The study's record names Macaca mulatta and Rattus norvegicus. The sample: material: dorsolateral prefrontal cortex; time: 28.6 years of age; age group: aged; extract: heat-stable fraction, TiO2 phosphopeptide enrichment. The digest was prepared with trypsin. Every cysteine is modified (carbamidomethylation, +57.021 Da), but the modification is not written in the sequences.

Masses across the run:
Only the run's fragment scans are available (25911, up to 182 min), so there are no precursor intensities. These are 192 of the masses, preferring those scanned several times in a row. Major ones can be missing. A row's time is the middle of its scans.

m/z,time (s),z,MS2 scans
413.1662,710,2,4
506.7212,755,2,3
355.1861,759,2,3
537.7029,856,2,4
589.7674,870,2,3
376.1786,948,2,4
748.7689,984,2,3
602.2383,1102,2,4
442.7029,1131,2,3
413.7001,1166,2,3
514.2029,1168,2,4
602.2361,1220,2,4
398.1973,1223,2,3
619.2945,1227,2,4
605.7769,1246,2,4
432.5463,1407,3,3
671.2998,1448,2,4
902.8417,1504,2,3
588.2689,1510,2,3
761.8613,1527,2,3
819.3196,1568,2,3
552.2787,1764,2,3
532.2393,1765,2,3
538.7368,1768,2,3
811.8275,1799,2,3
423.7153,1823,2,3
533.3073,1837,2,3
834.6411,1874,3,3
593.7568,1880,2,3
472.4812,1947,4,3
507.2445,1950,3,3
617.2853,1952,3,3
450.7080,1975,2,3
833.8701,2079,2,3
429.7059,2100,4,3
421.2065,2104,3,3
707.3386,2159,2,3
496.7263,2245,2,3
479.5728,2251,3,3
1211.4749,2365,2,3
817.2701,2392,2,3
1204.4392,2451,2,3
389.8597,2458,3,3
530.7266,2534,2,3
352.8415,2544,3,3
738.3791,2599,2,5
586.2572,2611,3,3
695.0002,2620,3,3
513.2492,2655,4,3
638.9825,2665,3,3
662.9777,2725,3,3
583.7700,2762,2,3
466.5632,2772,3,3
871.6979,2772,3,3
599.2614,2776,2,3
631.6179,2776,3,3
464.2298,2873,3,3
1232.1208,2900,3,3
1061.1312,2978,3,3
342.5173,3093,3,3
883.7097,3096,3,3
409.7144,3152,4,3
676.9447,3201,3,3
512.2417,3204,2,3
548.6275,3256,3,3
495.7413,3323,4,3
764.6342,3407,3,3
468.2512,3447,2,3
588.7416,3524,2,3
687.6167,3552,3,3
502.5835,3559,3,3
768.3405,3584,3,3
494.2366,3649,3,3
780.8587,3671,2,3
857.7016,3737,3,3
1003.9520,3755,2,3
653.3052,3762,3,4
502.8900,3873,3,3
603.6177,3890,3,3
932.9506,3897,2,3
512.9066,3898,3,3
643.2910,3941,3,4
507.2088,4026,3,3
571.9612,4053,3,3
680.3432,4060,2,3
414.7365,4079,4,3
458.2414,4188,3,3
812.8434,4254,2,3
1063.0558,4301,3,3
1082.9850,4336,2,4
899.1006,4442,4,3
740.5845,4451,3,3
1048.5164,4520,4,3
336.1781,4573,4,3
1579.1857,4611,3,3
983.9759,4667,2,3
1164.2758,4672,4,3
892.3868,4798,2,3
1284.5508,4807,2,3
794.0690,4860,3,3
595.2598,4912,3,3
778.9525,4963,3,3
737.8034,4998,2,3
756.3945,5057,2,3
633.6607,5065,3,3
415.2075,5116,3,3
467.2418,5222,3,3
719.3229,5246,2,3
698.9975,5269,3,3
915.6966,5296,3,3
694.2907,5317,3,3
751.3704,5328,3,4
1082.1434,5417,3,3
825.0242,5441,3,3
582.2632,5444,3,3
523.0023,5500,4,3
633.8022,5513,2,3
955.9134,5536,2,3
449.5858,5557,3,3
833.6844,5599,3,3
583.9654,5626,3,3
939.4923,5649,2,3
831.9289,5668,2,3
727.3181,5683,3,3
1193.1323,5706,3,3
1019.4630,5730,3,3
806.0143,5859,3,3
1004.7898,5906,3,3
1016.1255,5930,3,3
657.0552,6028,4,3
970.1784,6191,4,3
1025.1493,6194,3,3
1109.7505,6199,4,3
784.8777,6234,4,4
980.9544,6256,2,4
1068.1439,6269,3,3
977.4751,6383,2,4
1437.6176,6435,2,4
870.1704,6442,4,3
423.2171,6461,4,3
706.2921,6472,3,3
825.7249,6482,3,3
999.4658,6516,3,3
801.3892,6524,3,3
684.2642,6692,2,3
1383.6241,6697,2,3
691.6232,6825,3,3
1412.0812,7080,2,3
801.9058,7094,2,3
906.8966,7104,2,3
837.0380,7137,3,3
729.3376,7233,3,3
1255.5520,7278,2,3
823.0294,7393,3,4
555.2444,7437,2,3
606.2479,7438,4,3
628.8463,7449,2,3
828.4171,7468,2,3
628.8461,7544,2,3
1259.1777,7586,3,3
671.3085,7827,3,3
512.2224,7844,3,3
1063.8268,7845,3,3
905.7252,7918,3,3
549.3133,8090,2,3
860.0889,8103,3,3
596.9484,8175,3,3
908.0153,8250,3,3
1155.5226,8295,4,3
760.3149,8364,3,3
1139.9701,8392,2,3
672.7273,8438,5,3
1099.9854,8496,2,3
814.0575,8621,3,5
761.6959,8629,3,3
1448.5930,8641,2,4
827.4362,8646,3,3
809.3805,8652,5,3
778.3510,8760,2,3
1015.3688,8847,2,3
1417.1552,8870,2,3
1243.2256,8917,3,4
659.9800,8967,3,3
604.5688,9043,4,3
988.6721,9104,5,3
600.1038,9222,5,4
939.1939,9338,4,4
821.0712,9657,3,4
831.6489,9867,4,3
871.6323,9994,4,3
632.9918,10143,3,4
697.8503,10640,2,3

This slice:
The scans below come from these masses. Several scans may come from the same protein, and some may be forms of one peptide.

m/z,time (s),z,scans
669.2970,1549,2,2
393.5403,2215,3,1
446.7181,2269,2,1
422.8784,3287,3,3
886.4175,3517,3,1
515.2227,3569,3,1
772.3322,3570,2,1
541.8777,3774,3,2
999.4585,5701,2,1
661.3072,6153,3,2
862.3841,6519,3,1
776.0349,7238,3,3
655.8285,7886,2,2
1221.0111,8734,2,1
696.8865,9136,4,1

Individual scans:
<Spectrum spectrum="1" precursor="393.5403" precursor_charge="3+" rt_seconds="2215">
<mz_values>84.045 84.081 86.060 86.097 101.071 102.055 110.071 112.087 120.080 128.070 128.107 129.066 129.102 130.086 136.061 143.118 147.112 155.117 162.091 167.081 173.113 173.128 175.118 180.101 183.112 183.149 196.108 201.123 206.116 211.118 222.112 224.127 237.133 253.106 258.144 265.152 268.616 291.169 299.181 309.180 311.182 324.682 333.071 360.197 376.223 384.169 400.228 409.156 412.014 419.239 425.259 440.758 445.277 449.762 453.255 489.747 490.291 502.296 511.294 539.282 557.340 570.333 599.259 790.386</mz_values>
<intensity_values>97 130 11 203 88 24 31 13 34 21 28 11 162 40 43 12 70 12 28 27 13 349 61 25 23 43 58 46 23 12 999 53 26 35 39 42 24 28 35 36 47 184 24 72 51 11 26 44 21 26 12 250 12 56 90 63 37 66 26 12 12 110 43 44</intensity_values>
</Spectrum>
Assignments:
175.118  y1 +R
360.197  y3 +GQ
570.333  y5 +PL
489.747  y8^2 +ART(ph)
539.282  y9^2 +V
201.123  b2 +TV
440.758  y8-H3PO4^2
490.291  y9-H3PO4^2
183.112  b2-H2O
511.294  b5-H3PO4
173.128  a2
409.156  int. ART(ph)
84.045  imm(Q-NH3)
86.097  imm(L/I)
101.071  imm(Q)
112.087  imm(R-NH3)
Plausible peptides:
1) TVART(ph)PLGQR (99%)
Source protein: Serine/arginine repetitive matrix 2 (SRRM2, A0A1D5RIX1)

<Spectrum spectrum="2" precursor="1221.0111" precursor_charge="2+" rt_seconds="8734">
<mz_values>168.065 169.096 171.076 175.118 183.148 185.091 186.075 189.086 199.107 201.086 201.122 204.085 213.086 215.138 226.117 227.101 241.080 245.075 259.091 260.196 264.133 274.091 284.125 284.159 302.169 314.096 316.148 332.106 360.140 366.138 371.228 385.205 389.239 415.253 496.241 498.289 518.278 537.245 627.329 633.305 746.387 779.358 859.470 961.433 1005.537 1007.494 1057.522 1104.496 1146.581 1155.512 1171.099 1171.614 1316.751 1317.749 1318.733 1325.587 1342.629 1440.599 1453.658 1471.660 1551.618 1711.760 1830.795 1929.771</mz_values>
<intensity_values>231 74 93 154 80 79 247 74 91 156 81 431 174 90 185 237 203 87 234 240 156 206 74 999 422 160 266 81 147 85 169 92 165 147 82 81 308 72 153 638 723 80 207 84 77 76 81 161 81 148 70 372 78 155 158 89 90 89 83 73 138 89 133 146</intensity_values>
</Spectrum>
Assignments:
260.196  y2 +LK
389.239  y3 +E
518.278  y4 +E
633.305  y5 +D
746.387  y6 +L
859.470  y7 +I
1155.512  y9 +S(ph)E
189.086  b2 +TS
302.169  b3 +L
415.253  b4 +I
371.228  y3-H2O
1325.587  y11-H3PO4
1440.599  y12-H3PO4
171.076  b2-H2O
284.159  b3-H2O
498.289  b5-H2O
627.329  b6-H2O
201.122  int. SL
215.138  int. IT
241.080  int. EE-H2O
245.075  int. ED
259.091  int. EE
360.140  int. TEE
Plausible peptides:
1) TSLITEEEDS(ph)TS(ph)EILDEELK (70%)
2) TSLITEEEDST(ph)S(ph)EILDEELK (25%)
Source protein: Family with sequence similarity 169 member A (FAM169A, G7MUR4)

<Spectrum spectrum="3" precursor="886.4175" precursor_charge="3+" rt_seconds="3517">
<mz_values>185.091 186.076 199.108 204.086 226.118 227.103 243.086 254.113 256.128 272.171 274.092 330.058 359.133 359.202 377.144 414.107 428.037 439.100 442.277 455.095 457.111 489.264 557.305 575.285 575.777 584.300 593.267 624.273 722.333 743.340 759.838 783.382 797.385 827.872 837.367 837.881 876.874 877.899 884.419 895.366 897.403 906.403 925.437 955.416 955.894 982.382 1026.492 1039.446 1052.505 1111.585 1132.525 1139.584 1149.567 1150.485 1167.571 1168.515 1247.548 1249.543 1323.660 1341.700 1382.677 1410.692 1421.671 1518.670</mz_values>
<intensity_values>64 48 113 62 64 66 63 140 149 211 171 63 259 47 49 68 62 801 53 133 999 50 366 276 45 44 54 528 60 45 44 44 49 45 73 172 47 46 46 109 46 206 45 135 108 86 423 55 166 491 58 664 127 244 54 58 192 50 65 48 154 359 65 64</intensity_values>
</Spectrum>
Assignments:
272.171  y2 +PR
359.202  y3 +S
557.305  y5 +PT
895.366  y9
1150.485  y12 +PAS
1247.548  y13 +P
624.273  y13^2
1518.670  y16 +PSS
759.838  y16^2
1026.492  b11
1139.584  b12 +I
1323.660  b14 +PS
1410.692  b15 +S
797.385  y9-H3PO4
884.419  y10-H3PO4
1052.505  y12-H3PO4
1149.567  y13-H3PO4
575.285  y13-H3PO4^2
226.118  b3-H2O
1111.585  a12
185.091  int. SP
199.108  int. PT
256.128  int. ASP
Plausible peptides:
1) ATASPRPSSGNIPSSPPASGGGS(ph)PTSPR (90%)
Source protein: Bridging integrator 2 (BIN2, A0A5F8A1A6)

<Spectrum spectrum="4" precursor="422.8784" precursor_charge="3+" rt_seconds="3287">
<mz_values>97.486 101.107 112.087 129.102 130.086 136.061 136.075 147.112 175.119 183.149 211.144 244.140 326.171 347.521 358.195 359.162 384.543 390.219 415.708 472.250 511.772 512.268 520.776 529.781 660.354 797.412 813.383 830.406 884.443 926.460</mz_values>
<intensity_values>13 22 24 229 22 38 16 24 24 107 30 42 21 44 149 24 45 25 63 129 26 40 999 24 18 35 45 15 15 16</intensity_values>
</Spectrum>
Assignments: nothing assigned
Plausible peptides: no reliable match

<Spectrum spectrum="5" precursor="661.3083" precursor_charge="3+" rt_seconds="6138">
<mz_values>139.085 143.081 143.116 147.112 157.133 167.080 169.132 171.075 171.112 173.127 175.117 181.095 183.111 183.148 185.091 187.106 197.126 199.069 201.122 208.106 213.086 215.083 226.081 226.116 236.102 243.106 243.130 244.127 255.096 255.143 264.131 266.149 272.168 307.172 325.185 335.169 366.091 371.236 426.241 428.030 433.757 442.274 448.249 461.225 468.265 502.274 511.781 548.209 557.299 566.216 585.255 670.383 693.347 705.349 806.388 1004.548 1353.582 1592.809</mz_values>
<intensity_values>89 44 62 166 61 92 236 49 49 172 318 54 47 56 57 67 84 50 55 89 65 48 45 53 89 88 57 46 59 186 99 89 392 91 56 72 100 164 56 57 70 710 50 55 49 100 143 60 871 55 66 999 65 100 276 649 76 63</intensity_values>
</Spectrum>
Assignments:
175.117  y1 +R
272.168  y2 +P
371.236  y3 +V
442.274  y4 +A
557.299  y5 +D
670.383  y6 +L
433.757  y8^2 +PV
548.209  b6
255.143  y2-NH3
468.265  y9-H3PO4^2
511.781  y10-H3PO4^2
143.116  int. AV-CO
169.132  int. PV-CO
171.112  int. AV
187.106  int. SV
197.126  int. PV
243.106  int. NQ
Plausible peptides:
1) AGMSSNQSVSS(ph)PVLDAVPR (95%)
2) AGMSSNQSVS(ph)SPVLDAVPR (5%)
Source protein: Serine/arginine repetitive matrix 2 (SRRM2, A0A1D5RIX1)

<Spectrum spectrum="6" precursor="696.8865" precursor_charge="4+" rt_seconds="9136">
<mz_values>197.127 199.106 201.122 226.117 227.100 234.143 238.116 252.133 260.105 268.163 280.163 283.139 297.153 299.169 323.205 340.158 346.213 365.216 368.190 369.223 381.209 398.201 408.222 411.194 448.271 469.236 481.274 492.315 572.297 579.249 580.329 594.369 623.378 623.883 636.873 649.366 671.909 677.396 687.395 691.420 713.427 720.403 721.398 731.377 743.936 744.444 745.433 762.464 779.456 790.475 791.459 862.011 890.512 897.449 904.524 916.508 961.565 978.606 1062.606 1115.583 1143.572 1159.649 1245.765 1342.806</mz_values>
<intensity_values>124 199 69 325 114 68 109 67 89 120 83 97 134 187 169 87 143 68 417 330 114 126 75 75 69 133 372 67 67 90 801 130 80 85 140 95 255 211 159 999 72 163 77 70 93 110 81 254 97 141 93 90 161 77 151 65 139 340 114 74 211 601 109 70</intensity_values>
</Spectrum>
Assignments:
369.223  y3 +PPR
594.369  y5 +PK
691.420  y6 +P
346.213  y6^2
762.464  y7 +A
890.512  y8 +Q
481.274  y9^2 +A
1062.606  y10 +T
1159.649  y11 +P
580.329  y11^2
636.873  y12^2 +L
687.395  y13^2 +T
743.936  y14^2 +L
779.456  y15^2 +A
299.169  b3 +NAI
579.249  b5 +S(ph)L
745.433  y7-NH3
368.190  b4-H3PO4
677.396  b7-H3PO4
790.475  b8-H3PO4
904.524  b10-H3PO4
197.127  int. PV
199.106  int. PT
226.117  int. PQ
283.139  int. GPQ
297.153  int. PQA
323.205  int. PPK
340.158  int. GGPQ
398.201  int. PTAQ
469.236  int. PTAQA
744.444  y14^2 iso1
Plausible peptides:
1) NAIS(ph)LPVIGGPQALTLPTAQAPPKPPR (99%)
Source protein: Cdc42 effector protein 2 (EGK_06016, A0A8J8XHU7)

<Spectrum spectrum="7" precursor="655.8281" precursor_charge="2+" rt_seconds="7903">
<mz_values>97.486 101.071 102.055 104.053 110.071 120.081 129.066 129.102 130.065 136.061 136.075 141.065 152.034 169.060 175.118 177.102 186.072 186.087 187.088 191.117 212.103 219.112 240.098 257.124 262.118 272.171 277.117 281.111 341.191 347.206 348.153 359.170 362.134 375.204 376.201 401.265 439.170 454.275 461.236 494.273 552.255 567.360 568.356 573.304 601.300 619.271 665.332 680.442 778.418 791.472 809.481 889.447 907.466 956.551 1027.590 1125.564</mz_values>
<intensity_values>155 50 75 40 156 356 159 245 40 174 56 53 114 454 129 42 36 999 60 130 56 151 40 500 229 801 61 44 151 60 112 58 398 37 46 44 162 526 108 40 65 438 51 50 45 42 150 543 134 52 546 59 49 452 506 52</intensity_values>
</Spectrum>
Assignments:
175.118  y1 +R
272.171  y2 +P
439.170  y3 +S(ph)
552.255  y4 +L
665.332  y5 +L
1125.564  y9
186.087  b2 +QG
341.191  y3-H3PO4
454.275  y4-H3PO4
567.360  y5-H3PO4
1027.590  y9-H3PO4
169.060  b2-NH3
101.071  a1
461.236  int. VPYT
136.075  imm(Y)
187.088  b2 iso1
Plausible peptides:
1) QGVPYTLLS(ph)PR (99%)
Source protein: protein kinase C (PRKCZ, A0A5F7ZHF2)

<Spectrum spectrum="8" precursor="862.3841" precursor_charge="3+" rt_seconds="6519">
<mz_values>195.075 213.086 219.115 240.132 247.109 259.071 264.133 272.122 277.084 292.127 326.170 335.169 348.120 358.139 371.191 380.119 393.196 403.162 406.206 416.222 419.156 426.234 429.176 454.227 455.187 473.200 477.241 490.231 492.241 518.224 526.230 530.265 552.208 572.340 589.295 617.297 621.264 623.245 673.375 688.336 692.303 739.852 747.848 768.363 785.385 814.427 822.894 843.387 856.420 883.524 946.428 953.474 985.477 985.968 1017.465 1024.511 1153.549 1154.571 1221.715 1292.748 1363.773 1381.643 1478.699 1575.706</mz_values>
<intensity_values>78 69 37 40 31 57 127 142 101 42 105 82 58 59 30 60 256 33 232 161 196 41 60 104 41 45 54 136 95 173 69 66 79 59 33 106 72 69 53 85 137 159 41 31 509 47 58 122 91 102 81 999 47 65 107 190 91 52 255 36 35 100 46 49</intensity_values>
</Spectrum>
Assignments:
416.222  y4
530.265  y5 +N
617.297  y6 +S
688.336  y7 +A
785.385  y8 +P
393.196  y8^2
856.420  y9 +A
953.474  y10 +P
477.241  y10^2
1024.511  y11 +A
1153.549  y12 +E
1381.643  y14 +PM
1478.699  y15 +P
739.852  y15^2
272.122  b3 +AAE
419.156  b4 +M(ox)
518.224  b5 +V
843.387  b8 +PDL
768.363  y8-NH3
822.894  y17-H3PO4^2
985.477  y20-H3PO4^2
454.227  b5-CH4SO
490.231  a5
213.086  int. PD
219.115  int. M(ox)V-CO
240.132  int. APA
247.109  int. M(ox)V
259.071  int. EM(ox)-H2O
277.084  int. EM(ox)
326.170  int. PDL
348.120  int. AEM(ox)
358.139  int. PME
429.176  int. PMEA
473.200  int. EM(ox)VP
526.230  int. PPMEA
Plausible peptides:
1) AAEM(ox)VPDLPS(ph)PPMEAPAPASNPSGR (99%)
Source protein: TOM1-like protein 2 isoform 3 (TOM1L2, I0FPF0)

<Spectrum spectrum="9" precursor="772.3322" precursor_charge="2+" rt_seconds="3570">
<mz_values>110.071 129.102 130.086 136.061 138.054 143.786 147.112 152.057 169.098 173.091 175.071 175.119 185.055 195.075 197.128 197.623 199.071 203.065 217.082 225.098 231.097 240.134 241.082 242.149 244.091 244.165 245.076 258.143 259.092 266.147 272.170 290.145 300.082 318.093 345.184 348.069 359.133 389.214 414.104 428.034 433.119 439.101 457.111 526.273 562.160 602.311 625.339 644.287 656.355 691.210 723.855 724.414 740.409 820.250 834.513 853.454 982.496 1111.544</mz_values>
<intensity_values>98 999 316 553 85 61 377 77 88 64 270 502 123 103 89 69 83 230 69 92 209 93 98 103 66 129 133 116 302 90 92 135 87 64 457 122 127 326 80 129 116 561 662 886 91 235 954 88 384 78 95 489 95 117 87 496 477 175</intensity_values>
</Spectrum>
Assignments:
175.119  y1 +R
290.145  y2 +D
389.214  y3 +V
526.273  y4 +H
625.339  y5 +V
724.414  y6 +V
853.454  y7 +E
982.496  y8 +E
1111.544  y9 +E
203.065  b2 +DS
318.093  b3 +D
433.119  b4 +D
562.160  b5 +E
691.210  b6 +E
820.250  b7 +E
185.055  b2-H2O
300.082  b3-H2O
175.071  a2
217.082  int. DE-CO
231.097  int. EE-CO
241.082  int. EE-H2O
245.076  int. DE
259.092  int. EE
110.071  imm(H)
Plausible peptides:
1) DSDDEEEVVHVDR (99%)
Source protein: Syntaxin-1B (Stx1b, P61265, Rattus norvegicus)

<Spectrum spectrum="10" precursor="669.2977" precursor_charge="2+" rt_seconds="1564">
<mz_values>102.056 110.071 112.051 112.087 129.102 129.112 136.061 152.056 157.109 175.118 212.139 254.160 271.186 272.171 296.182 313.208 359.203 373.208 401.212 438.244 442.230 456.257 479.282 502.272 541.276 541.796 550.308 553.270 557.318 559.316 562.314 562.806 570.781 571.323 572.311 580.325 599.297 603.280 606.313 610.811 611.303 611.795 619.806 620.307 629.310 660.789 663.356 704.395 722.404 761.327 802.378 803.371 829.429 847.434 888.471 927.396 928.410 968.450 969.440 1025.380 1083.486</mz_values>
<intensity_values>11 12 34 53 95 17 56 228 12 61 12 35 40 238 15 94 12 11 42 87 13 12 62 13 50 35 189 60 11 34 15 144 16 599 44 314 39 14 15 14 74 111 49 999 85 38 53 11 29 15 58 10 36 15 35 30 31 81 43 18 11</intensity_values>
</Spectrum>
Assignments:
175.118  y1 +R
272.171  y2 +P
761.327  y6
1025.380  y8 +PS(ph)
313.208  b2 +RR
157.109  y1-H2O
254.160  y2-H2O
438.244  y4-H3PO4
663.356  y6-H3PO4
927.396  y8-H3PO4
296.182  b2-NH3
479.282  b4-H3PO4
704.395  b6-H3PO4
968.450  b8-H3PO4
129.112  a1
620.307  prec-H3PO4^2
112.087  imm(R-NH3)
Plausible peptides:
1) RRPS(ph)PQPS(ph)PR (99%)
Source protein: Serine/arginine repetitive matrix 2 (SRRM2, A0A1D5RIX1)

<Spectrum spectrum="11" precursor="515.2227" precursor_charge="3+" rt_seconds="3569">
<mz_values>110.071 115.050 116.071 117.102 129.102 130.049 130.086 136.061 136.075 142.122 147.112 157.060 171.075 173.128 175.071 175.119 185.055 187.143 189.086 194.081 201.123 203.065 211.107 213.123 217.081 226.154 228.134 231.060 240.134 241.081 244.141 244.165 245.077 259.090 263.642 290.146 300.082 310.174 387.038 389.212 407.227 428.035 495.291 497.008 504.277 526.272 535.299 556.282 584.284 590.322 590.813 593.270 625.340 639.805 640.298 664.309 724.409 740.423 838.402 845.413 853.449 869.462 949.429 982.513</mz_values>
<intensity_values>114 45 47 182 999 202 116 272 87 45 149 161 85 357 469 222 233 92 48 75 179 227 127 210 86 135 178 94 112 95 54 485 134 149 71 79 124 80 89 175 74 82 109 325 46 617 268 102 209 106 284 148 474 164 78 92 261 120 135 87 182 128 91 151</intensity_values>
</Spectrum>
Same neutral mass as scan 9, in a different charge state and at about the same time. Shared peaks include scan 9's b2, y1, y2, y3, y4, y5, y6 and y7.
Assignments:
175.119  y1 +R
290.146  y2 +D
389.212  y3 +V
526.272  y4 +H
263.642  y4^2
625.340  y5 +V
724.409  y6 +V
853.449  y7 +E
203.065  b2 +DS
185.055  b2-H2O
300.082  b3-H2O
175.071  a2
110.071  imm(H)
Plausible peptides:
1) DSDDEEEVVHVDR (99%)
Source protein: Syntaxin-1B (Stx1b, P61265, Rattus norvegicus)

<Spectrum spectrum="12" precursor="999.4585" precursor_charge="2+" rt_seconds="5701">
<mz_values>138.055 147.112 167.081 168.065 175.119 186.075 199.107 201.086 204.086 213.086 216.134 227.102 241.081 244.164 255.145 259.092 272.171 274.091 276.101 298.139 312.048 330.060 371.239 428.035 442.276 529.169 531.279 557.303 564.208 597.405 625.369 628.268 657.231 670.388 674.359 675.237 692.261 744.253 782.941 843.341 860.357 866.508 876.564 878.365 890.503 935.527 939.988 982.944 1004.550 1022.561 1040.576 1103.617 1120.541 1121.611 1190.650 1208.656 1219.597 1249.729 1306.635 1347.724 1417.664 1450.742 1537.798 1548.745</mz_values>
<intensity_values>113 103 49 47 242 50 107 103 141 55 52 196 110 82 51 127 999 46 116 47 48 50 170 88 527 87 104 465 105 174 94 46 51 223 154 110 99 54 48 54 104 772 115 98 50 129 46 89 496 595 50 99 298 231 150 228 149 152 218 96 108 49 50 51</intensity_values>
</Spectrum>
Compared with scan 5, the neutral mass is about 16.00 Da heavier. Recurring here: that scan's y1, y2, y3, y4, y5 and y6. Moved by the same mass: scan 5's b6 to 564.208.
Assignments:
175.119  y1 +R
272.171  y2 +P
371.239  y3 +V
442.276  y4 +A
557.303  y5 +D
670.388  y6 +L
866.508  y8 +PV
1120.541  y10 +SS(ph)
1219.597  y11 +V
1306.635  y12 +S
1548.745  y14 +NQ
276.101  b3 +AGM(ox)
564.208  b6 +SSN
692.261  b7 +Q
878.365  b9 +SV
255.145  y2-NH3
935.527  y9-H3PO4
1022.561  y10-H3PO4
1208.656  y12-H3PO4
1417.664  y13-NH3
1537.798  y15-H3PO4
628.268  b7-CH4SO
675.237  b7-NH3
860.357  b9-H2O
Plausible peptides:
1) AGM(ox)SSNQSVSS(ph)PVLDAVPR (99%)
Source protein: Serine/arginine repetitive matrix 2 (SRRM2, A0A1D5RIX1)

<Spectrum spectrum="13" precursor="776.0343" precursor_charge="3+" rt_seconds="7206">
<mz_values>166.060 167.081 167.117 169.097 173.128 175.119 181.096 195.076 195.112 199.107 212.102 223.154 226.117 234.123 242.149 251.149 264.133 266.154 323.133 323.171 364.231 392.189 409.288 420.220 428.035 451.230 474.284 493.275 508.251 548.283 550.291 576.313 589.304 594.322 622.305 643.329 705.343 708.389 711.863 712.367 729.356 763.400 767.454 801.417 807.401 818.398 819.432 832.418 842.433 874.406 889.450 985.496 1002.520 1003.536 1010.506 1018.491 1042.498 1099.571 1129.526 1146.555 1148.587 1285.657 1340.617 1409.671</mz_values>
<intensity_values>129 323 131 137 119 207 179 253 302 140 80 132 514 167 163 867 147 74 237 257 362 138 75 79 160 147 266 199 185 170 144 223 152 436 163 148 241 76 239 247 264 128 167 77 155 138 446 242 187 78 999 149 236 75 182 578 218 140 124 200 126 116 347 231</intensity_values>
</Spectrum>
Assignments:
175.119  y1 +R
474.284  y3 +IW
589.304  y4 +D
889.450  y8
1018.491  y9 +E
1146.555  y10 +Q
622.305  y11^2 +P
251.149  b2 +LH
364.231  b3 +L
493.275  b4 +E
594.322  b5 +T
819.432  b7 +PQ
1129.526  y10-NH3
1409.671  y13-H3PO4
705.343  y13-H3PO4^2
576.313  b5-H2O
801.417  b7-H2O
223.154  a2
181.096  int. TP-H2O
199.107  int. TP
226.117  int. PQ
323.171  int. PQP
Plausible peptides:
1) LHLETPQPS(ph)PQEGGSVDIWR (99%)
Source protein: Cdc42 effector protein 2 (EGK_06016, A0A8J8XHU7)

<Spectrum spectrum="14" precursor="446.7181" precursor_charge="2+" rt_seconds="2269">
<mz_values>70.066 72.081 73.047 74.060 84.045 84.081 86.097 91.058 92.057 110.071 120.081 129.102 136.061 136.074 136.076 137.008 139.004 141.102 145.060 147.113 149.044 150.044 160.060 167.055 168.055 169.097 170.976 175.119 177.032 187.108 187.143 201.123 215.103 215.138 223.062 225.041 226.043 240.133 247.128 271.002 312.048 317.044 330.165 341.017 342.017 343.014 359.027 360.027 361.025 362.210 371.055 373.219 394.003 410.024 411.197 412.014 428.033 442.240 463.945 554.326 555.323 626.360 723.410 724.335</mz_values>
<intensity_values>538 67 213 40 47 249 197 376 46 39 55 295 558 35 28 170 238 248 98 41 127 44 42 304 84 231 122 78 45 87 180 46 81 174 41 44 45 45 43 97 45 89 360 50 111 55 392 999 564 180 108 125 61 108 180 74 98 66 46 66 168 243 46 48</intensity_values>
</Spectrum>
Assignments:
175.119  y1 +R
373.219  y3 +PT
724.335  y6 +ALS(ph)
411.197  y7^2 +P
169.097  b2 +AP
240.133  b3 +A
442.240  y4-H3PO4
555.323  y5-H3PO4
626.360  y6-H3PO4
723.410  y7-H3PO4
362.210  y7-H3PO4^2
141.102  a2
70.066  imm(P)
74.060  imm(T)
86.097  imm(L/I)
Plausible peptides:
1) APALS(ph)PTR (99%)
Source protein: Sorbin and SH3 domain containing 2 (SORBS2, A0A5F7ZCW2)

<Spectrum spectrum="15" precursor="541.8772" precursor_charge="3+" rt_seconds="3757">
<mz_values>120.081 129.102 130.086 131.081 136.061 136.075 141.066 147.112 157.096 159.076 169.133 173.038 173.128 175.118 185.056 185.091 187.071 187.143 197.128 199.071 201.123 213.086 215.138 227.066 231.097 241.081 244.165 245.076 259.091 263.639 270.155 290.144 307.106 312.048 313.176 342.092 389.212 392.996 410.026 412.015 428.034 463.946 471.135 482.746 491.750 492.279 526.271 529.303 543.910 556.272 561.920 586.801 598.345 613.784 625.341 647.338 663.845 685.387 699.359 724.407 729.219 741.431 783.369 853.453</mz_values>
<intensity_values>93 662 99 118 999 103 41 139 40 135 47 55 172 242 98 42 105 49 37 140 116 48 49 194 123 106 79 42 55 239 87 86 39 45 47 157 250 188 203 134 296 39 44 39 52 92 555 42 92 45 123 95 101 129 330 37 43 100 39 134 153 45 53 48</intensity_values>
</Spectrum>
Compared with scan 9, this peptide measures about 79.96 Da heavier. Shared peaks include scan 9's y1, y2, y3, y4, y5, y6 and y7.
Assignments:
175.118  y1 +R
290.144  y2 +D
389.212  y3 +V
526.271  y4 +H
263.639  y4^2
625.341  y5 +V
313.176  y5^2
724.407  y6 +V
853.453  y7 +E
491.750  y8^2 +E
556.272  y9^2 +E
613.784  y10^2 +D
482.746  y8-H2O^2
185.056  b2-H3PO4
Plausible peptides:
1) DS(ph)DDEEEVVHVDR (99%)
Source protein: Syntaxin-1B (Stx1b, P61265, Rattus norvegicus)

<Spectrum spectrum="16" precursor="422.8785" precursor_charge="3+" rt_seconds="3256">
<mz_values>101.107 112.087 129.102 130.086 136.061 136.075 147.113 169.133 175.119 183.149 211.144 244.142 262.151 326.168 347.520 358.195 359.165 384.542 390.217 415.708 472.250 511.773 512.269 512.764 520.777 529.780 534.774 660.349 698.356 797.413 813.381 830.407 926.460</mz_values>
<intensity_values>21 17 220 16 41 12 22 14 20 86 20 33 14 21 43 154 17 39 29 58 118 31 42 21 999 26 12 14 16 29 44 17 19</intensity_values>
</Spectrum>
Assignments: nothing assigned
Plausible peptides: none found

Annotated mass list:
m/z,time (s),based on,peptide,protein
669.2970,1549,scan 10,RRPS(ph)PQPS(ph)PR,SRRM2
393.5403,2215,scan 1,TVART(ph)PLGQR,SRRM2
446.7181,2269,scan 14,APALS(ph)PTR,SORBS2
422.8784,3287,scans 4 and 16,unknown,-
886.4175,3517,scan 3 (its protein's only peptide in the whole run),ATASPRPSSGNIPSSPPASGGGS(ph)PTSPR,BIN2 (rests on one peptide)
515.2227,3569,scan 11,DSDDEEEVVHVDR,Stx1b
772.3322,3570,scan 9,DSDDEEEVVHVDR,Stx1b
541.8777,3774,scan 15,DS(ph)DDEEEVVHVDR,Stx1b
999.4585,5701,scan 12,AGM(ox)SSNQSVSS(ph)PVLDAVPR,SRRM2
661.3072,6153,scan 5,AGMSSNQSVSS(ph)PVLDAVPR (site uncertain),SRRM2
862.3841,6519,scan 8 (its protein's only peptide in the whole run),AAEM(ox)VPDLPS(ph)PPMEAPAPASNPSGR,TOM1L2 (rests on one peptide)
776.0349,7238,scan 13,LHLETPQPS(ph)PQEGGSVDIWR,Cdc42 effector protein 2 (A0A8J8XHU7)
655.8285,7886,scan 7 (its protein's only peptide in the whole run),QGVPYTLLS(ph)PR,PRKCZ (rests on one peptide)
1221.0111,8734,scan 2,TSLITEEEDS(ph)TS(ph)EILDEELK (site uncertain),FAM169A
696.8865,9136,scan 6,NAIS(ph)LPVIGGPQALTLPTAQAPPKPPR,Cdc42 effector protein 2 (A0A8J8XHU7)

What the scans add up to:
- Scans 1, 5, 10 and 12: 3 peptides of Serine/arginine repetitive matrix 2 (SRRM2, A0A1D5RIX1). These scans cover residues 1394-1412, 1527-1536 and 2699-2708 of its 2752 residues.
- Scans 6 and 13: 2 peptides of Cdc42 effector protein 2 (EGK_06016, A0A8J8XHU7). These scans cover residues 106-152 of its 210 residues.